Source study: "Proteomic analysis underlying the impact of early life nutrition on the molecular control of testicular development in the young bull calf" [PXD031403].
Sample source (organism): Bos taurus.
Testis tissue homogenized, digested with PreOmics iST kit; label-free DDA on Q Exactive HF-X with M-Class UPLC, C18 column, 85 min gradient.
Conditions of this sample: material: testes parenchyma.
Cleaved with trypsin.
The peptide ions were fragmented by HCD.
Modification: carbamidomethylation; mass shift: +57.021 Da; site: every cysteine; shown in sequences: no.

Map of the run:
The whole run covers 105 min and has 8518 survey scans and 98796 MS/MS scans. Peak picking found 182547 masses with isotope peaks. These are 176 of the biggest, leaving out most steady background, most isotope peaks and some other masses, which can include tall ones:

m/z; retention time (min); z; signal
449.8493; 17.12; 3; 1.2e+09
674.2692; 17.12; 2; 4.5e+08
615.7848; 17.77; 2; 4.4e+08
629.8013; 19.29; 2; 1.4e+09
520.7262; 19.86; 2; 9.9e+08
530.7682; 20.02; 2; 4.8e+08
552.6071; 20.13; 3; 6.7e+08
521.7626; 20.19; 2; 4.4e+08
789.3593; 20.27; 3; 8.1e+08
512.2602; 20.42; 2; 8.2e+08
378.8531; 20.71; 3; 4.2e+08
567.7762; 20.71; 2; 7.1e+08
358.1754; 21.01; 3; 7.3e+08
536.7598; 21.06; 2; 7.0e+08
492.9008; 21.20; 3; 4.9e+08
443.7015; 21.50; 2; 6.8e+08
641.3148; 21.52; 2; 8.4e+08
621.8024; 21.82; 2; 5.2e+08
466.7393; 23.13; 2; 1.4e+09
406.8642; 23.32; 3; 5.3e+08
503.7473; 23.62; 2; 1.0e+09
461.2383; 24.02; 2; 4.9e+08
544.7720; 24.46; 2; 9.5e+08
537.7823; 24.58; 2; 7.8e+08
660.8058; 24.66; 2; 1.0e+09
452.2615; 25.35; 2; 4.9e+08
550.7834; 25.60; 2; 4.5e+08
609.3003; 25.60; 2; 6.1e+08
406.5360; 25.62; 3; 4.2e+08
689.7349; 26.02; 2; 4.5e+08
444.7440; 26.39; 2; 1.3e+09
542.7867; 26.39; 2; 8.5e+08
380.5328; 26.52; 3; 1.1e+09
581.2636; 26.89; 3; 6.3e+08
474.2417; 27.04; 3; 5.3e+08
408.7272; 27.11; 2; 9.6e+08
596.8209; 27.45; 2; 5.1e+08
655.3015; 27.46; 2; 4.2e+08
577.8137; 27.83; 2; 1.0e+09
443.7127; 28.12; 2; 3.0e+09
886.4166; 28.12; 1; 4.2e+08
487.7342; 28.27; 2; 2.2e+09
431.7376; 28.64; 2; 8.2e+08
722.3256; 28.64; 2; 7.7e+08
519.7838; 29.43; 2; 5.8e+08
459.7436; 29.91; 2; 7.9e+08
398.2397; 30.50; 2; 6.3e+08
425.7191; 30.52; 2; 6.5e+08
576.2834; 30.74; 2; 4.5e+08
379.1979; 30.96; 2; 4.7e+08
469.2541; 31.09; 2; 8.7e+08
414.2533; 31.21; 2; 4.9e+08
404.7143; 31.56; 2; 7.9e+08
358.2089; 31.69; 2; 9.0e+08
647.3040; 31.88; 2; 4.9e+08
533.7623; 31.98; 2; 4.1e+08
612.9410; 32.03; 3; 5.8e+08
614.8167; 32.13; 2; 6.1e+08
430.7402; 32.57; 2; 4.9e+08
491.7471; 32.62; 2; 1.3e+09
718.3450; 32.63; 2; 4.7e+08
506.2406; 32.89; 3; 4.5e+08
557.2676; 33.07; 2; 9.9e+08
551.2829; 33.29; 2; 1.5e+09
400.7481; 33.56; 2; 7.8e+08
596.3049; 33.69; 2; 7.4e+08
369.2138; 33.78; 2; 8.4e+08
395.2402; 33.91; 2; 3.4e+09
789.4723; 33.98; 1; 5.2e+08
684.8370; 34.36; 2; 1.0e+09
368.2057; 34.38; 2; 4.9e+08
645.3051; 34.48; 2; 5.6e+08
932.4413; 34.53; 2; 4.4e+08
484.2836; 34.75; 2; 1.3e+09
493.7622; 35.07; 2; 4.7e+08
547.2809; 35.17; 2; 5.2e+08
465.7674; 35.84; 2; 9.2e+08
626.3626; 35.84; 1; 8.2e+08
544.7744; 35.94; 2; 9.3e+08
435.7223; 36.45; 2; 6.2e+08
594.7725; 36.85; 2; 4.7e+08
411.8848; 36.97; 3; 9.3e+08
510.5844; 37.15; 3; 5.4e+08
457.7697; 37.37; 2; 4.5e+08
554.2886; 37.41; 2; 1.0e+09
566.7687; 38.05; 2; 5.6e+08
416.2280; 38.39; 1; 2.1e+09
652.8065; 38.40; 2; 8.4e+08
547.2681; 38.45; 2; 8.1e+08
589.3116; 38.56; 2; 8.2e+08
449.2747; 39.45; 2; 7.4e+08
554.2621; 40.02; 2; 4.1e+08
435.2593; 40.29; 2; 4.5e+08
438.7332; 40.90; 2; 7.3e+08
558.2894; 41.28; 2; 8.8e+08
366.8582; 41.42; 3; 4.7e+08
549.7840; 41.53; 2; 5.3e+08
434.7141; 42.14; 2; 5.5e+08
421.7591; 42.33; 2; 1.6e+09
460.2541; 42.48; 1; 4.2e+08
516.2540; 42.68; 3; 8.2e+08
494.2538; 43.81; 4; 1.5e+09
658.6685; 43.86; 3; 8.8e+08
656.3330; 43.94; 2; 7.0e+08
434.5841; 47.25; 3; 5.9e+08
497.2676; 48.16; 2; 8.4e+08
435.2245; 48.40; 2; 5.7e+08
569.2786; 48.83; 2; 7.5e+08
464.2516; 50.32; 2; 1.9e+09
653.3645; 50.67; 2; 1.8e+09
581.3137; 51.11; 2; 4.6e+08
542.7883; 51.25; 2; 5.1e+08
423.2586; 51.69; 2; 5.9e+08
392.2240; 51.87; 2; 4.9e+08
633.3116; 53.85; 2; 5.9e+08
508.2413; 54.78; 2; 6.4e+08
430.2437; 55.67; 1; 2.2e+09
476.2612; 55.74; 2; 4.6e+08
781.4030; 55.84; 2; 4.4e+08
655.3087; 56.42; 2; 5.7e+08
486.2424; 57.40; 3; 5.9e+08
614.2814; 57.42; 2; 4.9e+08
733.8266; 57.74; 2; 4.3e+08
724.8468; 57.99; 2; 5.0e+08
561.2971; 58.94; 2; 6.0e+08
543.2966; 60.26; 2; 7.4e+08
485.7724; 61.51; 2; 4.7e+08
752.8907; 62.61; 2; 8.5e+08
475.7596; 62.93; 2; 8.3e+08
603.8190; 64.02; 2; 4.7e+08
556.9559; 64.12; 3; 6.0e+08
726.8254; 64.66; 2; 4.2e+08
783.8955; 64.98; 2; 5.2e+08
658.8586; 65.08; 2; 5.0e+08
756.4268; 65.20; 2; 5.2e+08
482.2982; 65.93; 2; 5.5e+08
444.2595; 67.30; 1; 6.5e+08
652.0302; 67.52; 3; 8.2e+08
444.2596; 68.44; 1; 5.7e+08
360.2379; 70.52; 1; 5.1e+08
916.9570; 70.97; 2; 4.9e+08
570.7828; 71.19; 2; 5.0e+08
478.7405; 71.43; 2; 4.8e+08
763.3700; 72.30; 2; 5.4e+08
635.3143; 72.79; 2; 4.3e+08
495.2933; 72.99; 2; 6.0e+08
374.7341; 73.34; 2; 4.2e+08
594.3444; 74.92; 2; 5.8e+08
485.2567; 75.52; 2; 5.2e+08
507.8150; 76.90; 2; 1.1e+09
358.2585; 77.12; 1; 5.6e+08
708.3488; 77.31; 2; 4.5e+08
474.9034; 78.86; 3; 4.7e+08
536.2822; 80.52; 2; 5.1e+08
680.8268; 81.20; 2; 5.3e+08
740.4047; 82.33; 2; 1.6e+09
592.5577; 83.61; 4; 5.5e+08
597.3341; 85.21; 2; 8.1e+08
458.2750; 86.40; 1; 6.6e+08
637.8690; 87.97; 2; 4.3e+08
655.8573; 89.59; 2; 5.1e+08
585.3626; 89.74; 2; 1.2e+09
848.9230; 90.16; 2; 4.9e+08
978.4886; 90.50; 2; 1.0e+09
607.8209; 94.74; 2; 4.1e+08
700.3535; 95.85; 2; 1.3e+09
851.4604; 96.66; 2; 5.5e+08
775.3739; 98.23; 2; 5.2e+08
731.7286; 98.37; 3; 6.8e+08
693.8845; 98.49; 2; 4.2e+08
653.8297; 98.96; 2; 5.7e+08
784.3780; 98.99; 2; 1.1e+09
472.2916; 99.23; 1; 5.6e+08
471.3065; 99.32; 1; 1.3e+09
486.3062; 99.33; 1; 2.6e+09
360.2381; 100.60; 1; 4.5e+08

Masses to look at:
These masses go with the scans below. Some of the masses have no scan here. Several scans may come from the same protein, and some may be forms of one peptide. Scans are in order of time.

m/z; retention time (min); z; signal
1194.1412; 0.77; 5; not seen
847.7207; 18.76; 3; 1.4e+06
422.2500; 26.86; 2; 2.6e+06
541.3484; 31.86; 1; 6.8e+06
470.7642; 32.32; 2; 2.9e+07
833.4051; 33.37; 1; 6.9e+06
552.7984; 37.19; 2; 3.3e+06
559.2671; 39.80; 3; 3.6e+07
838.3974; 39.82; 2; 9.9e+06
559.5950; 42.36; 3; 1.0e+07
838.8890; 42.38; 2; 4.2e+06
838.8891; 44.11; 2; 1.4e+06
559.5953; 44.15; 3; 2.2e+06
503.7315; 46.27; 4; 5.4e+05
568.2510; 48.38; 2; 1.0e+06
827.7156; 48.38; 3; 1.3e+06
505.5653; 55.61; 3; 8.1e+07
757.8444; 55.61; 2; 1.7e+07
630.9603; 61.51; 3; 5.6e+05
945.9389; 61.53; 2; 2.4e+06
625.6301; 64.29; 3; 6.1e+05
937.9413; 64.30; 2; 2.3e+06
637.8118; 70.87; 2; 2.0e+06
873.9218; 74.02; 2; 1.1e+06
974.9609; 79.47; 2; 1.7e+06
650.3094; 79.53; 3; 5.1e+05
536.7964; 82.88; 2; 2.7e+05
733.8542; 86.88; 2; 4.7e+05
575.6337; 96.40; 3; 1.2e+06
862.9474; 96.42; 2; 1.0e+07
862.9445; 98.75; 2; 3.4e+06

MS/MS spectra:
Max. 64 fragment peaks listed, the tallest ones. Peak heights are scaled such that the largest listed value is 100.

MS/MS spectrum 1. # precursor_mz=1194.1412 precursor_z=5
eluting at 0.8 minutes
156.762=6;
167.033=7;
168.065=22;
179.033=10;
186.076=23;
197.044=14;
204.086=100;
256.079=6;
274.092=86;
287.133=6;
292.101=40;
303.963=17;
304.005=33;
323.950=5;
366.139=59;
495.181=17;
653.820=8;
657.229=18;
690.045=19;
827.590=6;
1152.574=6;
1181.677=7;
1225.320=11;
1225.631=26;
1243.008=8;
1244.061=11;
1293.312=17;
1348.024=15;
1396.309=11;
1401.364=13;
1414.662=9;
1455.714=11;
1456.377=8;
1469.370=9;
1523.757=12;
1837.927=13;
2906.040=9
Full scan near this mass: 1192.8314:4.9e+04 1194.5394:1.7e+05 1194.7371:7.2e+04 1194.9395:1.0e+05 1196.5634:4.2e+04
Possible peptides: unidentified

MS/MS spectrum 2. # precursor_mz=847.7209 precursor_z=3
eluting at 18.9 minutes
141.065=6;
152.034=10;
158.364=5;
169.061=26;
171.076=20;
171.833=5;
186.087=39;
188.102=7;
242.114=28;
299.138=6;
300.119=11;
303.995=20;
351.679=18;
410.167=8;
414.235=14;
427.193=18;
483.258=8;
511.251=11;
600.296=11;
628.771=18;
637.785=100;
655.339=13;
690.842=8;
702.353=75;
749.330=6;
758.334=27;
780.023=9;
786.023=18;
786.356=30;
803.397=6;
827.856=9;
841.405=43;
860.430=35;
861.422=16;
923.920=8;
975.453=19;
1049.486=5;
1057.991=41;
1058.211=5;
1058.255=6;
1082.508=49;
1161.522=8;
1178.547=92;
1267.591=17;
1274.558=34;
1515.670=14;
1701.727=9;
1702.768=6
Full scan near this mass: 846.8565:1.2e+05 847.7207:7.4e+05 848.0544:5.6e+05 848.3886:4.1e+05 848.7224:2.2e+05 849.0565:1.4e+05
Possible peptides: no reliable match

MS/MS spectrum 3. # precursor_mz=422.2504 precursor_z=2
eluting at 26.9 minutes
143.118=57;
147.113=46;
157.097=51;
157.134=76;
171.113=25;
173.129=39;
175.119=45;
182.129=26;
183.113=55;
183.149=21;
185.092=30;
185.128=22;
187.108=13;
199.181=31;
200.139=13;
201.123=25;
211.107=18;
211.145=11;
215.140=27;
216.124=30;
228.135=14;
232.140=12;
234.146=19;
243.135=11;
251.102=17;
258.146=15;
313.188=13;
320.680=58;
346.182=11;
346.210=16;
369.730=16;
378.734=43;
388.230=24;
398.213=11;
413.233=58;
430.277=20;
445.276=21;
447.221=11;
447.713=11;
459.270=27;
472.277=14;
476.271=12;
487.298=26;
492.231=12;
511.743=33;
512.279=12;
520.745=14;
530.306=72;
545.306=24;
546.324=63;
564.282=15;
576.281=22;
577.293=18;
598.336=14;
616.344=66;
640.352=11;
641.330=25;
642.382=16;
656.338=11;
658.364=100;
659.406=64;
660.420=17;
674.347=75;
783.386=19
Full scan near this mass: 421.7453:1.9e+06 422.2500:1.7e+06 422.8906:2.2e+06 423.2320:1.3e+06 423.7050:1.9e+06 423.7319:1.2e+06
Possible peptides:
1. SPLTVAQK (confidence 99%)
Protein: Exosome complex component 10 (EXOSC10, E1BMZ5)
Annotation: 147.11 is y1; 157.10 is a2; 185.09 is b2; 258.15 is y2-17; 346.21 is y3; 369.73 is y7-18^2; 378.73 is y7^2; 445.28 is y4; 546.32 is y5; 642.38 is y6-17; 659.41 is y6

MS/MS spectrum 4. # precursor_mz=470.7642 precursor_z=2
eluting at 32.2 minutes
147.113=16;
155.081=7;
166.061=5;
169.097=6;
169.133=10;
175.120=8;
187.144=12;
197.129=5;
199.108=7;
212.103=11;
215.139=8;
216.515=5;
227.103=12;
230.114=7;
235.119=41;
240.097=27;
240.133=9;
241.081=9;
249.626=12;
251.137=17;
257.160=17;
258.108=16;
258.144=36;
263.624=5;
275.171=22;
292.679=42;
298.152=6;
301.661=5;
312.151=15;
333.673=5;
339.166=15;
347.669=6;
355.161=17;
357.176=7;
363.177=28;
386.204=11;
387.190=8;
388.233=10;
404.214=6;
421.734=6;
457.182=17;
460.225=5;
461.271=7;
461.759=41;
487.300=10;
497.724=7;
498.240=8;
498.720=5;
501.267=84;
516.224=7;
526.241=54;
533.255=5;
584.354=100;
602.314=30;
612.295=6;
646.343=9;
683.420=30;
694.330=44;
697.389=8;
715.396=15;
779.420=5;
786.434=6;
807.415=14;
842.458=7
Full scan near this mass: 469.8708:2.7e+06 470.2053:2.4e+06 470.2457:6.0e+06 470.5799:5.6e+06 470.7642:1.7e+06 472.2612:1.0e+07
Possible peptides:
1. QEVPVNVR (confidence 99%)
Protein: Cytosolic non-specific dipeptidase (CNDP2, Q3ZC84)
Annotation: 175.12 is y1; 230.11 is a2; 240.10 is b2-18; 241.08 is b2-17; 257.16 is y2-17; 258.11 is b2; 292.68 is y5^2; 339.17 is b3-18; 357.18 is b3; 388.23 is y3; 461.76 is parent-18^2; 487.30 is y4; 584.35 is y5; 683.42 is y6
Further peaks fit a co-eluting peptide: PHQYPALTPEQK [z=3] - 147.11 is y1; 235.12 is b2; 275.17 is y2; 363.18 is b3; 404.21 is y3; 501.27 is y4; 526.24 is b4; 602.31 is y5; 694.33 is b6; 715.40 is y6; 786.43 is y7; 807.42 is b7

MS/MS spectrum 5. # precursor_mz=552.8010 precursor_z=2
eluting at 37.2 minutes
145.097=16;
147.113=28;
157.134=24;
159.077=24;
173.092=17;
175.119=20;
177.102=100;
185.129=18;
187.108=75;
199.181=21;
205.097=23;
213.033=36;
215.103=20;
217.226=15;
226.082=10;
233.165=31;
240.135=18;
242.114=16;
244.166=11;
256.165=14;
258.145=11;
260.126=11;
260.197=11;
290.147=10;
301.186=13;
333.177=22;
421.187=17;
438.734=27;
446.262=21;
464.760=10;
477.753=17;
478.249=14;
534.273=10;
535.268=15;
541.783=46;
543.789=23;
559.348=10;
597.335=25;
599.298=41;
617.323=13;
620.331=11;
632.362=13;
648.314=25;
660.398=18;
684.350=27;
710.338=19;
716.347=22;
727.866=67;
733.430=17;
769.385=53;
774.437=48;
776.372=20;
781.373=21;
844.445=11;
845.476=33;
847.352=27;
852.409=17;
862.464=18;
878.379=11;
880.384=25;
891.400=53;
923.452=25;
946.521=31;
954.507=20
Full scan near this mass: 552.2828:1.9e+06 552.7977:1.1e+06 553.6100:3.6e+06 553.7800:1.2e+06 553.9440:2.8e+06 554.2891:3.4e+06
Possible peptides:
1. SATANTILGEK (confidence 99%)
Protein: GTPase, IMAP family member 7 (GIMAP7, Q2KJJ4)
Annotation: 147.11 is y1; 159.08 is b2; 242.11 is b3-18; 258.15 is y2-18; 260.13 is b3; 333.18 is y3; 446.26 is y4; 464.76 is y9-18^2; 543.79 is parent-18^2; 559.35 is y5; 660.40 is y6; 774.44 is y7; 845.48 is y8; 946.52 is y9

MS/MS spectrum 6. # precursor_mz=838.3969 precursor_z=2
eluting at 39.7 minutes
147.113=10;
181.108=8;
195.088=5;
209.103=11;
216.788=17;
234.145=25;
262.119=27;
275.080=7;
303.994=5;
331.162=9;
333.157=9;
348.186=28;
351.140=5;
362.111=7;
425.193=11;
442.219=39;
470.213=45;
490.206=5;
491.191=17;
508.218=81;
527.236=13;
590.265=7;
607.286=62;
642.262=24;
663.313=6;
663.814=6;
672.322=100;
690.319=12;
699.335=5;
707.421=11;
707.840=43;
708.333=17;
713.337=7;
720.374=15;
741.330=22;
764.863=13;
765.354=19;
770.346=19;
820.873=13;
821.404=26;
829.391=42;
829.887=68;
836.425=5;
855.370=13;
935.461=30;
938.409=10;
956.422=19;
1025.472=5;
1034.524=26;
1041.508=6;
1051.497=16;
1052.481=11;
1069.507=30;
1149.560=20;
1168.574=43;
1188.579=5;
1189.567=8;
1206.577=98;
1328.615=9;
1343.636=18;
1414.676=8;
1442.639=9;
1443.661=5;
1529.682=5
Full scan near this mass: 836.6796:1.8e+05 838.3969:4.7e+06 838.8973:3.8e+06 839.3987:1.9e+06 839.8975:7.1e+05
Possible peptides:
1. FNAHGDVNTIVCNSK (confidence 99%)
Protein: Galectin-1 (LGALS1, P11116)
Annotation: 147.11 is y1; 181.11 is AH-28 internal; 195.09 is HG internal; 209.10 is AH internal; 234.15 is y2; 262.12 is b2; 275.08 is CN internal; 331.16 is y3-17; 333.16 is b3; 348.19 is y3; 362.11 is CNS internal; 442.22 is a4; 470.21 is b4; 490.21 is y4-18; 491.19 is y4-17; 508.22 is y4; 527.24 is b5; 590.27 is y5-17; 607.29 is y5; 642.26 is b6; 663.31 is y12-18^2; 663.81 is y12-17^2; 672.32 is y12^2; 707.84 is y13^2; 713.34 is a7; 720.37 is y6; 741.33 is b7; 764.86 is y14^2; 829.39 is parent-18^2; 829.89 is parent-17^2; 855.37 is b8; 935.46 is y8; 938.41 is b9-18; 956.42 is b9; 1034.52 is y9; 1041.51 is a10; 1051.50 is b10-18; 1052.48 is b10-17; 1069.51 is b10; 1149.56 is y10; 1168.57 is b11; 1206.58 is y11; 1328.62 is b12; 1343.64 is y12; 1414.68 is y13; 1442.64 is b13; 1529.68 is b14

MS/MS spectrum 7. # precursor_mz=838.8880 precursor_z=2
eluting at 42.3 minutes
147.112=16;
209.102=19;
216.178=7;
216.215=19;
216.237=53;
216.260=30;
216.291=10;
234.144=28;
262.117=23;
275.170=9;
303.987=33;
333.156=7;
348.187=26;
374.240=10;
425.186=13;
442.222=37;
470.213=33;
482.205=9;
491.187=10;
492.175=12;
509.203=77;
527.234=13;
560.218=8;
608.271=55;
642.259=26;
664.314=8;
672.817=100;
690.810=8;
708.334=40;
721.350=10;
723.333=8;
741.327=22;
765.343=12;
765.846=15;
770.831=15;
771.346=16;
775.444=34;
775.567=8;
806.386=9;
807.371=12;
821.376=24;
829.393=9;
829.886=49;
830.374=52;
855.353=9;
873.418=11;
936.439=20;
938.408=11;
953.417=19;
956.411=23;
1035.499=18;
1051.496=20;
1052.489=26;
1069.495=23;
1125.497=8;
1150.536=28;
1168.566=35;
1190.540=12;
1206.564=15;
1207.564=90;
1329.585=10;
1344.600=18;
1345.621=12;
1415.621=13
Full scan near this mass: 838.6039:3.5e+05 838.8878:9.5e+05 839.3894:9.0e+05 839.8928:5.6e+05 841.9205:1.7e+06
Compared with scan 6, the neutral mass is about 0.98 Da heavier. Shared peaks include scan 6's b5, b6, b7, b9, b10, b11, y1 and y2. Moved by the same mass: that scan's y4 to 509.20, y5 to 608.27, y6 to 721.35, y8 to 936.44, y9 to 1035.50.
Possible peptides:
1. FNAHGDVNTIVCN(+0.98)SK (confidence 98%)
Protein: Galectin-1 (LGALS1, P11116)
Annotation: 147.11 is y1; 209.10 is AH internal; 234.14 is y2; 262.12 is b2; 333.16 is b3; 470.21 is b4; 491.19 is y4-18; 492.18 is y4-17; 509.20 is y4; 527.23 is b5; 608.27 is y5; 642.26 is b6; 672.82 is y12^2; 708.33 is y13^2; 721.35 is y6; 723.33 is b7-18; 741.33 is b7; 765.34 is y14^2; 765.85 is b14^2; 829.89 is parent-18^2; 830.37 is parent-17^2; 936.44 is y8; 938.41 is b9-18; 956.41 is b9; 1035.50 is y9; 1051.50 is b10-18; 1052.49 is b10-17; 1069.50 is b10; 1150.54 is y10; 1168.57 is b11; 1190.54 is y11-17; 1207.56 is y11; 1344.60 is y12

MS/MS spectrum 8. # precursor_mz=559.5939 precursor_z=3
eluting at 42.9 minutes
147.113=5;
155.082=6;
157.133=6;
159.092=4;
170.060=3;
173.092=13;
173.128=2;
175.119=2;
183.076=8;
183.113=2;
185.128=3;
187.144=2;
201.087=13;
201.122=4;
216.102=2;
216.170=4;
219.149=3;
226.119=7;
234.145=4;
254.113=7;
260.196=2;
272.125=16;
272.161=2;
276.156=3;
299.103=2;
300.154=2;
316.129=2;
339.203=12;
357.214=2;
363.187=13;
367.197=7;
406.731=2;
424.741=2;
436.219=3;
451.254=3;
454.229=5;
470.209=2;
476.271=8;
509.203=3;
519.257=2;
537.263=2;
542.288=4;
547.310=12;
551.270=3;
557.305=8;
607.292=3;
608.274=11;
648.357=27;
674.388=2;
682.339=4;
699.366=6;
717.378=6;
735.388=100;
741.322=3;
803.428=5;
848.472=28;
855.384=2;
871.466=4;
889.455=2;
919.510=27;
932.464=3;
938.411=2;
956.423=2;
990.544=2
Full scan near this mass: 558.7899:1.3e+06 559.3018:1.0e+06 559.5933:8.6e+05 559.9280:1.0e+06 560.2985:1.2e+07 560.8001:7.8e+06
The same neutral mass as scan 7, in a different charge state. Shared peaks include scan 7's b4, b7, b9, y1, y2, y4 and y5.
Possible peptides:
1. FNAHGDVNTIVCN(+0.98)SK (confidence 85%)
2. another sequence or form (confidence 15%)
Protein: Galectin-1 (LGALS1, P11116)
Annotation: 147.11 is y1; 234.15 is y2; 316.13 is b3-17; 470.21 is b4; 509.20 is y4; 608.27 is y5; 741.32 is b7; 855.38 is b8; 938.41 is b9-18; 956.42 is b9

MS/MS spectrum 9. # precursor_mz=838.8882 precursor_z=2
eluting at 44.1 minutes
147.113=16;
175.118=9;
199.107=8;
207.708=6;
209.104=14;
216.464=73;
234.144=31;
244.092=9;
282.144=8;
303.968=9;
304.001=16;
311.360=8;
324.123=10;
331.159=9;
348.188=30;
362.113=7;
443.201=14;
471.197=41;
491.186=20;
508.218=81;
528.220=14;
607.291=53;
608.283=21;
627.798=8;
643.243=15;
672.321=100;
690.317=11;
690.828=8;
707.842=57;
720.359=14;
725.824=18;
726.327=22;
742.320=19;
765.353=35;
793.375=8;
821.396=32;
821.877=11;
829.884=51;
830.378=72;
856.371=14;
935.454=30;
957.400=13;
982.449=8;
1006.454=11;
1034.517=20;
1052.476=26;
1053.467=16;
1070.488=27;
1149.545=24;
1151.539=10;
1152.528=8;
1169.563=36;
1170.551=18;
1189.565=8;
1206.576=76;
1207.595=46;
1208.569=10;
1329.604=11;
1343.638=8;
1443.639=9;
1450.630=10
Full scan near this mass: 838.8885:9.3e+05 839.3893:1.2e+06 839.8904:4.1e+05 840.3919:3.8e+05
Same precursor as scan 7, but 2 min later. A modification may sit on another residue here, which would move the fragments between the two sites. The peaks in common include that scan's y1, y2 and y14^2.
Possible peptides:
1. FN(+0.98)AHGDVNTIVCNSK (confidence 99%)
Protein: Galectin-1 (LGALS1, P11116)
Annotation: 147.11 is y1; 209.10 is AH internal; 234.14 is y2; 331.16 is y3-17; 348.19 is y3; 362.11 is CNS internal; 443.20 is a4; 471.20 is b4; 491.19 is y4-17; 508.22 is y4; 528.22 is b5; 607.29 is y5; 643.24 is b6; 672.32 is y12^2; 707.84 is y13^2; 720.36 is y6; 742.32 is b7; 765.35 is y14^2; 829.88 is parent-18^2; 830.38 is parent-17^2; 856.37 is b8; 935.45 is y8; 957.40 is b9; 1034.52 is y9; 1052.48 is b10-18; 1053.47 is b10-17; 1070.49 is b10; 1149.55 is y10; 1151.54 is b11-18; 1152.53 is b11-17; 1169.56 is b11; 1189.57 is y11-17; 1206.58 is y11; 1329.60 is b12; 1343.64 is y12; 1443.64 is b13

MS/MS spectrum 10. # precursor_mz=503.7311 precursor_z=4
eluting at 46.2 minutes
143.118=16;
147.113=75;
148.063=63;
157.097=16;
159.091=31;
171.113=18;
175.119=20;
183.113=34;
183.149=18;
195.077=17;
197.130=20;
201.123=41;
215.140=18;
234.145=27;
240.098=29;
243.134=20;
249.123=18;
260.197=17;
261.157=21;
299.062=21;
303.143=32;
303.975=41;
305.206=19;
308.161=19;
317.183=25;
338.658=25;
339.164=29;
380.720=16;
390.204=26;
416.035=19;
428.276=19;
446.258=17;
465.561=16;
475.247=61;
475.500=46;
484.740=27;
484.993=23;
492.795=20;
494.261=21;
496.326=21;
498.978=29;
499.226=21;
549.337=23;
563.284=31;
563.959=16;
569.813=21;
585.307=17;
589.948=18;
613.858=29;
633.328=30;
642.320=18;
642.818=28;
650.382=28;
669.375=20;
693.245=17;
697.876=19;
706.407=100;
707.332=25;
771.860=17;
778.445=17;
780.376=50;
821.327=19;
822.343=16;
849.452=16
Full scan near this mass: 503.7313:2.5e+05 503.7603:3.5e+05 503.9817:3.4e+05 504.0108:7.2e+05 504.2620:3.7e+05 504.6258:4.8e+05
Possible peptides: unidentified

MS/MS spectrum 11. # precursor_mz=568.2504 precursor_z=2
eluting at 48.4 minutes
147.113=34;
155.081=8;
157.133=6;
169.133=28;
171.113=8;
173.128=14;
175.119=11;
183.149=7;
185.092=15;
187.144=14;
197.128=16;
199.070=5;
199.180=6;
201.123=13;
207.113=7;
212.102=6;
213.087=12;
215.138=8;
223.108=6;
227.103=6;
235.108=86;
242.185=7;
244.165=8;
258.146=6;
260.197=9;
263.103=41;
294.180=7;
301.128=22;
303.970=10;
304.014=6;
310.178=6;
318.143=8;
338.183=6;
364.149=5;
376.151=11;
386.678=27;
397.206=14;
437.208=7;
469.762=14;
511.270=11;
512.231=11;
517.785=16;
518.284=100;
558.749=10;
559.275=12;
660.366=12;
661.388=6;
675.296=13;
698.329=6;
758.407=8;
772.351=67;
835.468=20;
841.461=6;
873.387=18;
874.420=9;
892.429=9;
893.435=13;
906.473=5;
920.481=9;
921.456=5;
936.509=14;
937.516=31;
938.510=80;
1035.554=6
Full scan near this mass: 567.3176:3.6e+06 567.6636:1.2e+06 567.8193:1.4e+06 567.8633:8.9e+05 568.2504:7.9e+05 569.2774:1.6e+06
Possible peptides:
1. DFTPYDYSK (confidence 99%)
Protein: Exosome complex component 10 (EXOSC10, E1BMZ5)
Annotation: 147.11 is y1; 235.11 is a2; 263.10 is b2; 364.15 is b3; 376.15 is PYD internal; 386.68 is y6^2; 397.21 is y3; 437.21 is y7^2; 512.23 is y4; 675.30 is y5; 772.35 is y6; 873.39 is y7

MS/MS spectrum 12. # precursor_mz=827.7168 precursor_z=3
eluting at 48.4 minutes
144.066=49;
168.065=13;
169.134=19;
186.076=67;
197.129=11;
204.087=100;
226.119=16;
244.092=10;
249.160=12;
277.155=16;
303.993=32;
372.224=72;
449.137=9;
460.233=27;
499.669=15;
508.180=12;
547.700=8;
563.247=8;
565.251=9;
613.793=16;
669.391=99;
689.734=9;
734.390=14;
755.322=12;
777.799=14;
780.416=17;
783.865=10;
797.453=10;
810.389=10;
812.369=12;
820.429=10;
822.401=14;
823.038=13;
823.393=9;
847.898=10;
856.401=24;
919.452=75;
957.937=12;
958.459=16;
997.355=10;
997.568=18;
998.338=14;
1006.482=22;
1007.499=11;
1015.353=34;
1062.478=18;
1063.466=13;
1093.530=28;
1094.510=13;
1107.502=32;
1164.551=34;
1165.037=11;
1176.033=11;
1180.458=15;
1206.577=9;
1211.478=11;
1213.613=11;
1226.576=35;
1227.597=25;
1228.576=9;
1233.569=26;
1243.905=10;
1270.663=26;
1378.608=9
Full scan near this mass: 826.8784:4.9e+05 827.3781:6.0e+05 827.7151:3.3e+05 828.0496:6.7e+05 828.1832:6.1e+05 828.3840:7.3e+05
Possible peptides:
1. QGHSDNCDTPVGSESLQPSLPQK (confidence 90%)
Protein: Selenoprotein P (SELENOP, P49907)
Annotation: 372.22 is y3; 499.67 is b9-17^2; 508.18 is b9^2; 547.70 is b10-18^2; 669.39 is y6; 777.80 is b15-17^2; 797.45 is y7; 997.57 is y9; 1015.35 is b9; 1211.48 is b11; 1270.66 is y12

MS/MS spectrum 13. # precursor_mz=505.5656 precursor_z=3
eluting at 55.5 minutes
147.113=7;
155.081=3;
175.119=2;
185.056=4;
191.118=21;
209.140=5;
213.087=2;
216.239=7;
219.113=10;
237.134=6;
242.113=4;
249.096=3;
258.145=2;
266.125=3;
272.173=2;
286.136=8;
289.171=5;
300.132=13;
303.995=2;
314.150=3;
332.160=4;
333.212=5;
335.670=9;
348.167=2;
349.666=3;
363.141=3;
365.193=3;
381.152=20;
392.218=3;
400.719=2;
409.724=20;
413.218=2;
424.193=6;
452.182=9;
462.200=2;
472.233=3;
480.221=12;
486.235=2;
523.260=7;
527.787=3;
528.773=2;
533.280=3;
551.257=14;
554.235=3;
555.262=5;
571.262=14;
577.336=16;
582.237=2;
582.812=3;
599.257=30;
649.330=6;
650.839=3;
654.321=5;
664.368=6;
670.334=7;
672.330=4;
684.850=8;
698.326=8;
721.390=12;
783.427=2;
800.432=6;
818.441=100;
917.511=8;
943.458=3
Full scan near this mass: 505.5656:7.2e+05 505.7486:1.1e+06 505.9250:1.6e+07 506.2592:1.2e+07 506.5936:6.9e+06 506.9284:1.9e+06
Possible peptides:
1. DDNNLCLHFNPR (confidence 90%)
Protein: Galectin-1 (LGALS1, P11116)
Annotation: 175.12 is y1; 272.17 is y2; 335.67 is y5^2; 392.22 is y6^2; 472.23 is y7^2; 528.77 is y8^2; 533.28 is y4; 670.33 is y5; 783.43 is y6; 943.46 is y7

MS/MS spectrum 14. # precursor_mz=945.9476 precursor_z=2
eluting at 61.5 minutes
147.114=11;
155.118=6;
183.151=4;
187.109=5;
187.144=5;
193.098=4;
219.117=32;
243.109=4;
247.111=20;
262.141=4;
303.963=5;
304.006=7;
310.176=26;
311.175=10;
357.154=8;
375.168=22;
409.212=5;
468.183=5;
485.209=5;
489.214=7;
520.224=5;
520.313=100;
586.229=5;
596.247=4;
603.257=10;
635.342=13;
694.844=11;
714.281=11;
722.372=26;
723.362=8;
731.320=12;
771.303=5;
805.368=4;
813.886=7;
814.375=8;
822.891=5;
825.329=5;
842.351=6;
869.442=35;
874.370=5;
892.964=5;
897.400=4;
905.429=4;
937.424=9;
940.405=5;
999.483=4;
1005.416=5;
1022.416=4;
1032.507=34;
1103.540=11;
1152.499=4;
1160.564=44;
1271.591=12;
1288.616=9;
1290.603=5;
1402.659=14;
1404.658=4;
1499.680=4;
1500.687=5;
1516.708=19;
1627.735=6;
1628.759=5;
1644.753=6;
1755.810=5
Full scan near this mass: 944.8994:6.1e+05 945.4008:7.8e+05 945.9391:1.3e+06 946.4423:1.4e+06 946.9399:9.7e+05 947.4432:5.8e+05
Possible peptides:
1. M(+15.99)VQNNQGAYFSDPIYK (confidence 90%)
Protein: GTPase, IMAP family member 7 (GIMAP7, Q2KJJ4)
Annotation: 147.11 is y1; 219.12 is a2; 243.11 is QN internal; 247.11 is b2; 310.18 is y2; 357.15 is b3-18; 375.17 is b3; 485.21 is QNNQ internal; 489.21 is b4; 520.31 is y4; 586.23 is b5-17; 603.26 is b5; 635.34 is y5; 714.28 is b6-17; 722.37 is y6; 731.32 is b6; 771.30 is b7-17; 813.89 is y14-18^2; 814.38 is y14-17^2; 822.89 is y14^2; 842.35 is b8-17; 869.44 is y7; 937.42 is parent-17^2; 1005.42 is b9-17; 1032.51 is y8; 1103.54 is y9; 1160.56 is y10; 1271.59 is y11-17; 1288.62 is y11; 1402.66 is y12; 1499.68 is y13-17; 1500.69 is y13-17 M+1; 1516.71 is y13; 1627.74 is y14-17; 1644.75 is y14

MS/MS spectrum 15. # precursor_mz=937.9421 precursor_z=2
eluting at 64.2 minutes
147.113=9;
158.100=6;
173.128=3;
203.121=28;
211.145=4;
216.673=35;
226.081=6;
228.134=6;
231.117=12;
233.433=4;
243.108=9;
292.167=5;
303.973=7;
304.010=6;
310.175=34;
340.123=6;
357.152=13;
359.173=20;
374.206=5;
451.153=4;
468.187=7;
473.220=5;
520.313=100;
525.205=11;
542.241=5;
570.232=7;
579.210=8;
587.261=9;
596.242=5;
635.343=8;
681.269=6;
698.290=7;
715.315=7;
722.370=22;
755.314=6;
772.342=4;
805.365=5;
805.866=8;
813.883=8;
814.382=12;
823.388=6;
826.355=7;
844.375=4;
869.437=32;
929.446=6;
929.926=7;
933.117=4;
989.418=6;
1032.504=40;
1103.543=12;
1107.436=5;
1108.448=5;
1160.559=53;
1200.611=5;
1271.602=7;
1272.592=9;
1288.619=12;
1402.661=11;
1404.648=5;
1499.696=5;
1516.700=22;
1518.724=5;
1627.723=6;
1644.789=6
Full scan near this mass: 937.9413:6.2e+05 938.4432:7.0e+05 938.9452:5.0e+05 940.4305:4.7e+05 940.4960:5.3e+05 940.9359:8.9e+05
Compared with scan 14, the neutral mass is about 16.01 Da lighter. The peaks in common include that scan's y6, y7, y8, y9, y10, y11, y12 and y13. Moved by the same mass: scan 14's b6 to 715.32.
Possible peptides:
1. MVQNNQGAYFSDPIYK (confidence 99%)
Protein: GTPase, IMAP family member 7 (GIMAP7, Q2KJJ4)
Annotation: 147.11 is y1; 203.12 is a2; 211.15 is PI internal; 228.13 is VQ internal; 231.12 is b2; 243.11 is QN internal; 292.17 is y2-18; 310.18 is y2; 357.15 is QNN internal; 359.17 is b3; 374.21 is PIY internal; 473.22 is b4; 520.31 is y4; 570.23 is b5-17; 587.26 is b5; 635.34 is y5; 698.29 is b6-17; 715.32 is b6; 722.37 is y6; 755.31 is b7-17; 772.34 is b7; 813.88 is y14-18^2; 814.38 is y14-17^2; 826.36 is b8-17; 869.44 is y7; 989.42 is b9-17; 1032.50 is y8; 1103.54 is y9; 1160.56 is y10; 1271.60 is y11-17; 1288.62 is y11; 1402.66 is y12; 1499.70 is y13-17; 1516.70 is y13; 1627.72 is y14-17; 1644.79 is y14

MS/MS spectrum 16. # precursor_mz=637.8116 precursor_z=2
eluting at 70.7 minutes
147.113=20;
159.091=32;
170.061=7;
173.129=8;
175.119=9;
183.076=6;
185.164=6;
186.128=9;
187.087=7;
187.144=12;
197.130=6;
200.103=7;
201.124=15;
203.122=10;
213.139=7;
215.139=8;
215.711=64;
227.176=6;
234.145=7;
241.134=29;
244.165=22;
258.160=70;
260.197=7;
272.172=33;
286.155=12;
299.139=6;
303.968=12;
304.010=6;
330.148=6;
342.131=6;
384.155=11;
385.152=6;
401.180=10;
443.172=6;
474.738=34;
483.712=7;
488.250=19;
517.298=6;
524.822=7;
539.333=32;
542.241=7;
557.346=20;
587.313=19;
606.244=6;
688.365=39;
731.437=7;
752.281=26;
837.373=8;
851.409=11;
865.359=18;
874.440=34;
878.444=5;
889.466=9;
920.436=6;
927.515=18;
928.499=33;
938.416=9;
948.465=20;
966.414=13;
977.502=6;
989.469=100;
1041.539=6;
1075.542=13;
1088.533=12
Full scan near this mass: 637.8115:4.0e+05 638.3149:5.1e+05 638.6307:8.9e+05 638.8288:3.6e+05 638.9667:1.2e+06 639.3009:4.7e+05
Possible peptides:
1. WVDWTVSEPR (confidence 99%)
Protein: Negative elongation factor complex member C/D (NELFCD, F1MW69)
Annotation: 159.09 is W immonium; 175.12 is y1; 258.16 is a2; 272.17 is y2; 286.16 is b2; 401.18 is b3; 488.25 is y4; 587.31 is y5; 688.37 is y6; 874.44 is y7; 989.47 is y8; 1088.53 is y9

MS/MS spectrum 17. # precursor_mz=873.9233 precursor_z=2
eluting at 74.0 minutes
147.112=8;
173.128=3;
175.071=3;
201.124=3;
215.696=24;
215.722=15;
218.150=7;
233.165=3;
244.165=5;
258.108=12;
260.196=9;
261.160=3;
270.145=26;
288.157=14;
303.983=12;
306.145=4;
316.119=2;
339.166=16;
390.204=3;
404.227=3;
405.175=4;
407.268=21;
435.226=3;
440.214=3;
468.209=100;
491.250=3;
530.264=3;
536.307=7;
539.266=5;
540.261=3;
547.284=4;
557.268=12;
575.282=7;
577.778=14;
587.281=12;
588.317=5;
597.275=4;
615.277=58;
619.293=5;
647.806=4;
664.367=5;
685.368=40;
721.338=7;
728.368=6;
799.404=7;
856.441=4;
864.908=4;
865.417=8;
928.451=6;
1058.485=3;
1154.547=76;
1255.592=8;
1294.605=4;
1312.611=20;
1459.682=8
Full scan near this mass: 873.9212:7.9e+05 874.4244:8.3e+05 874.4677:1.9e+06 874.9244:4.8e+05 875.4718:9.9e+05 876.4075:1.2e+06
Possible peptides:
1. SSIFGTPEENPPSWAK (confidence 99%)
Protein: Jupiter microtubule associated homolog 1 (JPT1, Q3T0T5)
Annotation: 147.11 is y1; 175.07 is b2; 201.12 is y2-17; 218.15 is y2; 233.17 is IF-28 internal; 261.16 is IF internal; 270.15 is b3-18; 288.16 is b3; 306.15 is FGT internal; 404.23 is y3; 435.23 is b4; 575.28 is b6-18; 577.78 is y10^2; 588.32 is y5; 619.29 is y11-18^2; 647.81 is y12-18^2; 685.37 is y6; 721.34 is y13-18^2; 799.40 is y7; 864.91 is parent-18^2; 865.42 is parent-17^2; 928.45 is y8; 1154.55 is y10; 1255.59 is y11; 1294.61 is y12-18; 1312.61 is y12; 1459.68 is y13

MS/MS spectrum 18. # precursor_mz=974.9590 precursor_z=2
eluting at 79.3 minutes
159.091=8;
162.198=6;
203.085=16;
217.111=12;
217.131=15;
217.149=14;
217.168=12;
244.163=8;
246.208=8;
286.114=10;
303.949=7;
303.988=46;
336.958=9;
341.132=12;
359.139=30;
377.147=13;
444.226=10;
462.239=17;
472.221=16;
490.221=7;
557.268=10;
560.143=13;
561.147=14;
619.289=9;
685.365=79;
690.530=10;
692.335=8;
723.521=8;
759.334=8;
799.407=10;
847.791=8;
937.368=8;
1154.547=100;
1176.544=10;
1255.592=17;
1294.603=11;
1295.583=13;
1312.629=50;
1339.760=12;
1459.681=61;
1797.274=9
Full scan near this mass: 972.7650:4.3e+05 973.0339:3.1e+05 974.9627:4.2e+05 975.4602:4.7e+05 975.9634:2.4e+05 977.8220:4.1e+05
Relative to scan 17, the neutral mass is about 202.07 Da heavier. Shared peaks include that scan's y6, y7, y10, y11 and y13. Shifted by that mass: that scan's b2 to 377.15 (b4 here).
Possible peptides:
1. MASSIFGTPEENPPSWAK (confidence 90%)
Protein: Jupiter microtubule associated homolog 1 (JPT1, Q3T0T5)
Annotation: 159.09 is W immonium; 203.09 is b2; 359.14 is b4-18; 377.15 is b4; 472.22 is b5-18; 619.29 is b6-18; 685.37 is y6; 799.41 is y7; 1154.55 is y10; 1255.59 is y11; 1294.60 is y12-18; 1295.58 is y12-17; 1459.68 is y13

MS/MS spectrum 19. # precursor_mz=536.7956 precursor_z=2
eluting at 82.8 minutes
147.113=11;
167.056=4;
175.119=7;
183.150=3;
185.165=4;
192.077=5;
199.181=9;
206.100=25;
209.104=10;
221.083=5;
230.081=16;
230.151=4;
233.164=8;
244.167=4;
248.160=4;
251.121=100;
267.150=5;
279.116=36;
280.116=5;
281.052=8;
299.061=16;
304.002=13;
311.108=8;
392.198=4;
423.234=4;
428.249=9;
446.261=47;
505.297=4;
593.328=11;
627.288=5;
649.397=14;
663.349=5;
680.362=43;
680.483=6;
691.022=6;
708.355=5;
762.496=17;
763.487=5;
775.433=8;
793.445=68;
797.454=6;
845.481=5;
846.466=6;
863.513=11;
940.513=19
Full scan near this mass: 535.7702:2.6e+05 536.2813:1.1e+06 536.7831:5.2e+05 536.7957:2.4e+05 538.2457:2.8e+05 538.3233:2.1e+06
Possible peptides:
1. YM(+15.99)IILFTR (confidence 95%)
Protein: GTPase, IMAP family member 7 (GIMAP7, Q2KJJ4)
Annotation: 175.12 is y1; 311.11 is b2; 423.23 is y3; 446.26 is y7-18^2; 649.40 is y5; 762.50 is y6
Further peaks fit a co-eluting peptide: MFLSFPTTK [z=2] - 147.11 is y1; 248.16 is y2; 279.12 is b2; 392.20 is b3; 593.33 is y5; 680.36 is y6; 793.45 is y7; 940.51 is y8

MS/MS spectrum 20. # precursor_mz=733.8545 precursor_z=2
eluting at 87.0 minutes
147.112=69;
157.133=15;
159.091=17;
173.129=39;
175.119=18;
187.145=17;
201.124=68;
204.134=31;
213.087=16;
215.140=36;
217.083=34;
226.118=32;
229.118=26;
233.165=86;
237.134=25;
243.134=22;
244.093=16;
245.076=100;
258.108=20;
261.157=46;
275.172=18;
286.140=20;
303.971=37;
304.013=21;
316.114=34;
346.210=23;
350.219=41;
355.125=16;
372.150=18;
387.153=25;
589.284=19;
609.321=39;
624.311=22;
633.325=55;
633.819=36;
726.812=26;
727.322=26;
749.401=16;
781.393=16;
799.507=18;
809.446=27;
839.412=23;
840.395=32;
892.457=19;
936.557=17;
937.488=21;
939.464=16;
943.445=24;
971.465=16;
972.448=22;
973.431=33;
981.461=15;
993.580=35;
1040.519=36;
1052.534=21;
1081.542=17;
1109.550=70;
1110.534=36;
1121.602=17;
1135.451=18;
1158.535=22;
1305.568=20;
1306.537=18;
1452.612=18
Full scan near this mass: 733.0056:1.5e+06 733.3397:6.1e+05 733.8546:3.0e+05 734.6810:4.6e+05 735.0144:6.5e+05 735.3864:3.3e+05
Possible peptides:
1. DELGDQSLSDFLK (confidence 99%)
Protein: GTPase, IMAP family member 7 (GIMAP7, Q2KJJ4)
Annotation: 147.11 is y1; 217.08 is a2; 245.08 is b2; 286.14 is LGD internal; 609.32 is y5; 809.45 is y7; 937.49 is y8; 1052.53 is y9; 1109.55 is y10

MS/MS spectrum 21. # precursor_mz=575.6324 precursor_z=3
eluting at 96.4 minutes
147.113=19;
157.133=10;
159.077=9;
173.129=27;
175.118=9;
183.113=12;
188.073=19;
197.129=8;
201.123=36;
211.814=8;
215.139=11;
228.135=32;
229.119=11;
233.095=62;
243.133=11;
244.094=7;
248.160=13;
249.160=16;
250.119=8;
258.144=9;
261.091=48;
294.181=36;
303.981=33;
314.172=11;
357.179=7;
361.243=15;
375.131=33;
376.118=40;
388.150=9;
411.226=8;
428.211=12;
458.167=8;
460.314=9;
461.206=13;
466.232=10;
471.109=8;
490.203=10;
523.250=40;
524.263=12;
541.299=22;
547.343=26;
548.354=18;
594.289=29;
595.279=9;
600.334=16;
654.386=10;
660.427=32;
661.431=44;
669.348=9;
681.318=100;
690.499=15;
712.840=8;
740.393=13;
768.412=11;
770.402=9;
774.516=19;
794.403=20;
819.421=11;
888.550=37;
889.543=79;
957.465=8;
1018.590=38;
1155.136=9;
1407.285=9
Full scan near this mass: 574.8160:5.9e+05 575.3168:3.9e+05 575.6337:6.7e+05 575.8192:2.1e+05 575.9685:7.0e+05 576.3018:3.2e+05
Possible peptides:
1. LNLEAINYLSAGGDFK (confidence 99%)
Protein: Galectin-1 (LGALS1, P11116)
Annotation: 147.11 is y1; 228.14 is b2; 294.18 is y2; 314.17 is LEA internal; 357.18 is NLE internal; 428.21 is NLEA internal; 466.23 is y4; 523.25 is y5; 541.30 is b5; 594.29 is y6; 654.39 is b6; 681.32 is y7; 794.40 is y8; 957.47 is y9
Further peaks fit a co-eluting peptide: MEDILSVLTK [z=2] - 248.16 is y2; 261.09 is b2; 361.24 is y3; 376.12 is b3; 460.31 is y4; 547.34 is y5; 660.43 is y6

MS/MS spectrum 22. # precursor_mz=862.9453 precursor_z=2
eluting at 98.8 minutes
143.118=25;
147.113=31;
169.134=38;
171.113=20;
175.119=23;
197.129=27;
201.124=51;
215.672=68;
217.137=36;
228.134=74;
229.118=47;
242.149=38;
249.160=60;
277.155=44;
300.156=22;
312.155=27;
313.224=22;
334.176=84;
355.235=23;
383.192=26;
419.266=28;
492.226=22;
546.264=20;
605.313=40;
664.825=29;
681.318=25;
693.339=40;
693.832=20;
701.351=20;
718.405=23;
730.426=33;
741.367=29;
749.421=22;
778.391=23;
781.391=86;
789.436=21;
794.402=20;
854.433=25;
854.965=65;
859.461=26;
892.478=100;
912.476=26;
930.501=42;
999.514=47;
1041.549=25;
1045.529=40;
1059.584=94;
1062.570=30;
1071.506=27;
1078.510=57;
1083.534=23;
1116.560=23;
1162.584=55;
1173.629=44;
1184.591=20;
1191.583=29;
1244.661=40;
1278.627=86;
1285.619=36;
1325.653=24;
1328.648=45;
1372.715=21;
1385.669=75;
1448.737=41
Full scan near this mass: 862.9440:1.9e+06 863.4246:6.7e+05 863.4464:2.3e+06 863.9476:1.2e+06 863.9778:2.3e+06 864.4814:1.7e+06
Same neutral mass as scan 21, at another charge, but 2 min later. Recurring here: that scan's b2, y1, y7 and y8.
Possible peptides:
1. LNLEAINYLSAGGDFK (confidence 90%)
Protein: Galectin-1 (LGALS1, P11116)
Annotation: 147.11 is y1; 228.13 is b2; 277.16 is y2-17; 313.22 is a3; 681.32 is y7; 794.40 is y8; 854.43 is parent-17^2; 1071.51 is y10; 1184.59 is y11

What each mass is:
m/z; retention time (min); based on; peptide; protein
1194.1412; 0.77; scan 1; unknown; -
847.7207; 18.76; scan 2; unknown; -
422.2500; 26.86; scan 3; SPLTVAQK; EXOSC10
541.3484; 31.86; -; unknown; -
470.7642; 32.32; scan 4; QEVPVNVR; CNDP2
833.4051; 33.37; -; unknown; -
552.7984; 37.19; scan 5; SATANTILGEK; GIMAP7
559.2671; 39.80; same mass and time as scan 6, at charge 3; FNAHGDVNTIVCNSK; LGALS1
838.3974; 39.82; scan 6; FNAHGDVNTIVCNSK; LGALS1
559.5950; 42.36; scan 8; FNAHGDVNTIVCN(+0.98)SK; LGALS1
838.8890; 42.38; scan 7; FNAHGDVNTIVCN(+0.98)SK; LGALS1
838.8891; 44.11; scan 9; FN(+0.98)AHGDVNTIVCNSK; LGALS1
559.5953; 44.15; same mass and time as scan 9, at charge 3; FN(+0.98)AHGDVNTIVCNSK; LGALS1
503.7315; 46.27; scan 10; unknown; -
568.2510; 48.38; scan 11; DFTPYDYSK; EXOSC10
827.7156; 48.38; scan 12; QGHSDNCDTPVGSESLQPSLPQK; SELENOP
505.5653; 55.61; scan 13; DDNNLCLHFNPR; LGALS1
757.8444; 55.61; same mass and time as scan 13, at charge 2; DDNNLCLHFNPR; LGALS1
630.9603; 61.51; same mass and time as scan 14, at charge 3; M(+15.99)VQNNQGAYFSDPIYK; GIMAP7
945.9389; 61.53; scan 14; M(+15.99)VQNNQGAYFSDPIYK; GIMAP7
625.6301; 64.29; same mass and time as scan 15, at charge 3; MVQNNQGAYFSDPIYK; GIMAP7
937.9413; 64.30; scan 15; MVQNNQGAYFSDPIYK; GIMAP7
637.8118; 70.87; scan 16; WVDWTVSEPR; NELFCD
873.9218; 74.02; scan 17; SSIFGTPEENPPSWAK; JPT1
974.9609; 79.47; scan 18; MASSIFGTPEENPPSWAK; JPT1
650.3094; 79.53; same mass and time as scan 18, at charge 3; MASSIFGTPEENPPSWAK; JPT1
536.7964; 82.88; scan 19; YM(+15.99)IILFTR; GIMAP7
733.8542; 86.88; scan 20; DELGDQSLSDFLK; GIMAP7
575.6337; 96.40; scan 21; LNLEAINYLSAGGDFK; LGALS1
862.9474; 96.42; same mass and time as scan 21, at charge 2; LNLEAINYLSAGGDFK; LGALS1
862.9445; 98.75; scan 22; LNLEAINYLSAGGDFK; LGALS1

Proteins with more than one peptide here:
- Scans 3 and 11: 2 peptides of Exosome complex component 10 (EXOSC10, E1BMZ5). These scans cover residues 723-730 and 866-874 of its 937 residues.
- Scans 5, 14, 15, 19 and 20: 4 peptides of GTPase, IMAP family member 7 (GIMAP7, Q2KJJ4). These scans cover residues 22-32, 126-133, 135-147 and 192-207 of its 293 residues.
- Scans 6, 7, 8, 9, 13, 21 and 22: 3 peptides of Galectin-1 (LGALS1, P11116). These scans cover residues 38-64 and 113-128 of its 135 residues.
- Scans 17 and 18: 2 peptides of Jupiter microtubule associated homolog 1 (JPT1, Q3T0T5). These scans cover residues 47-64 of its 154 residues.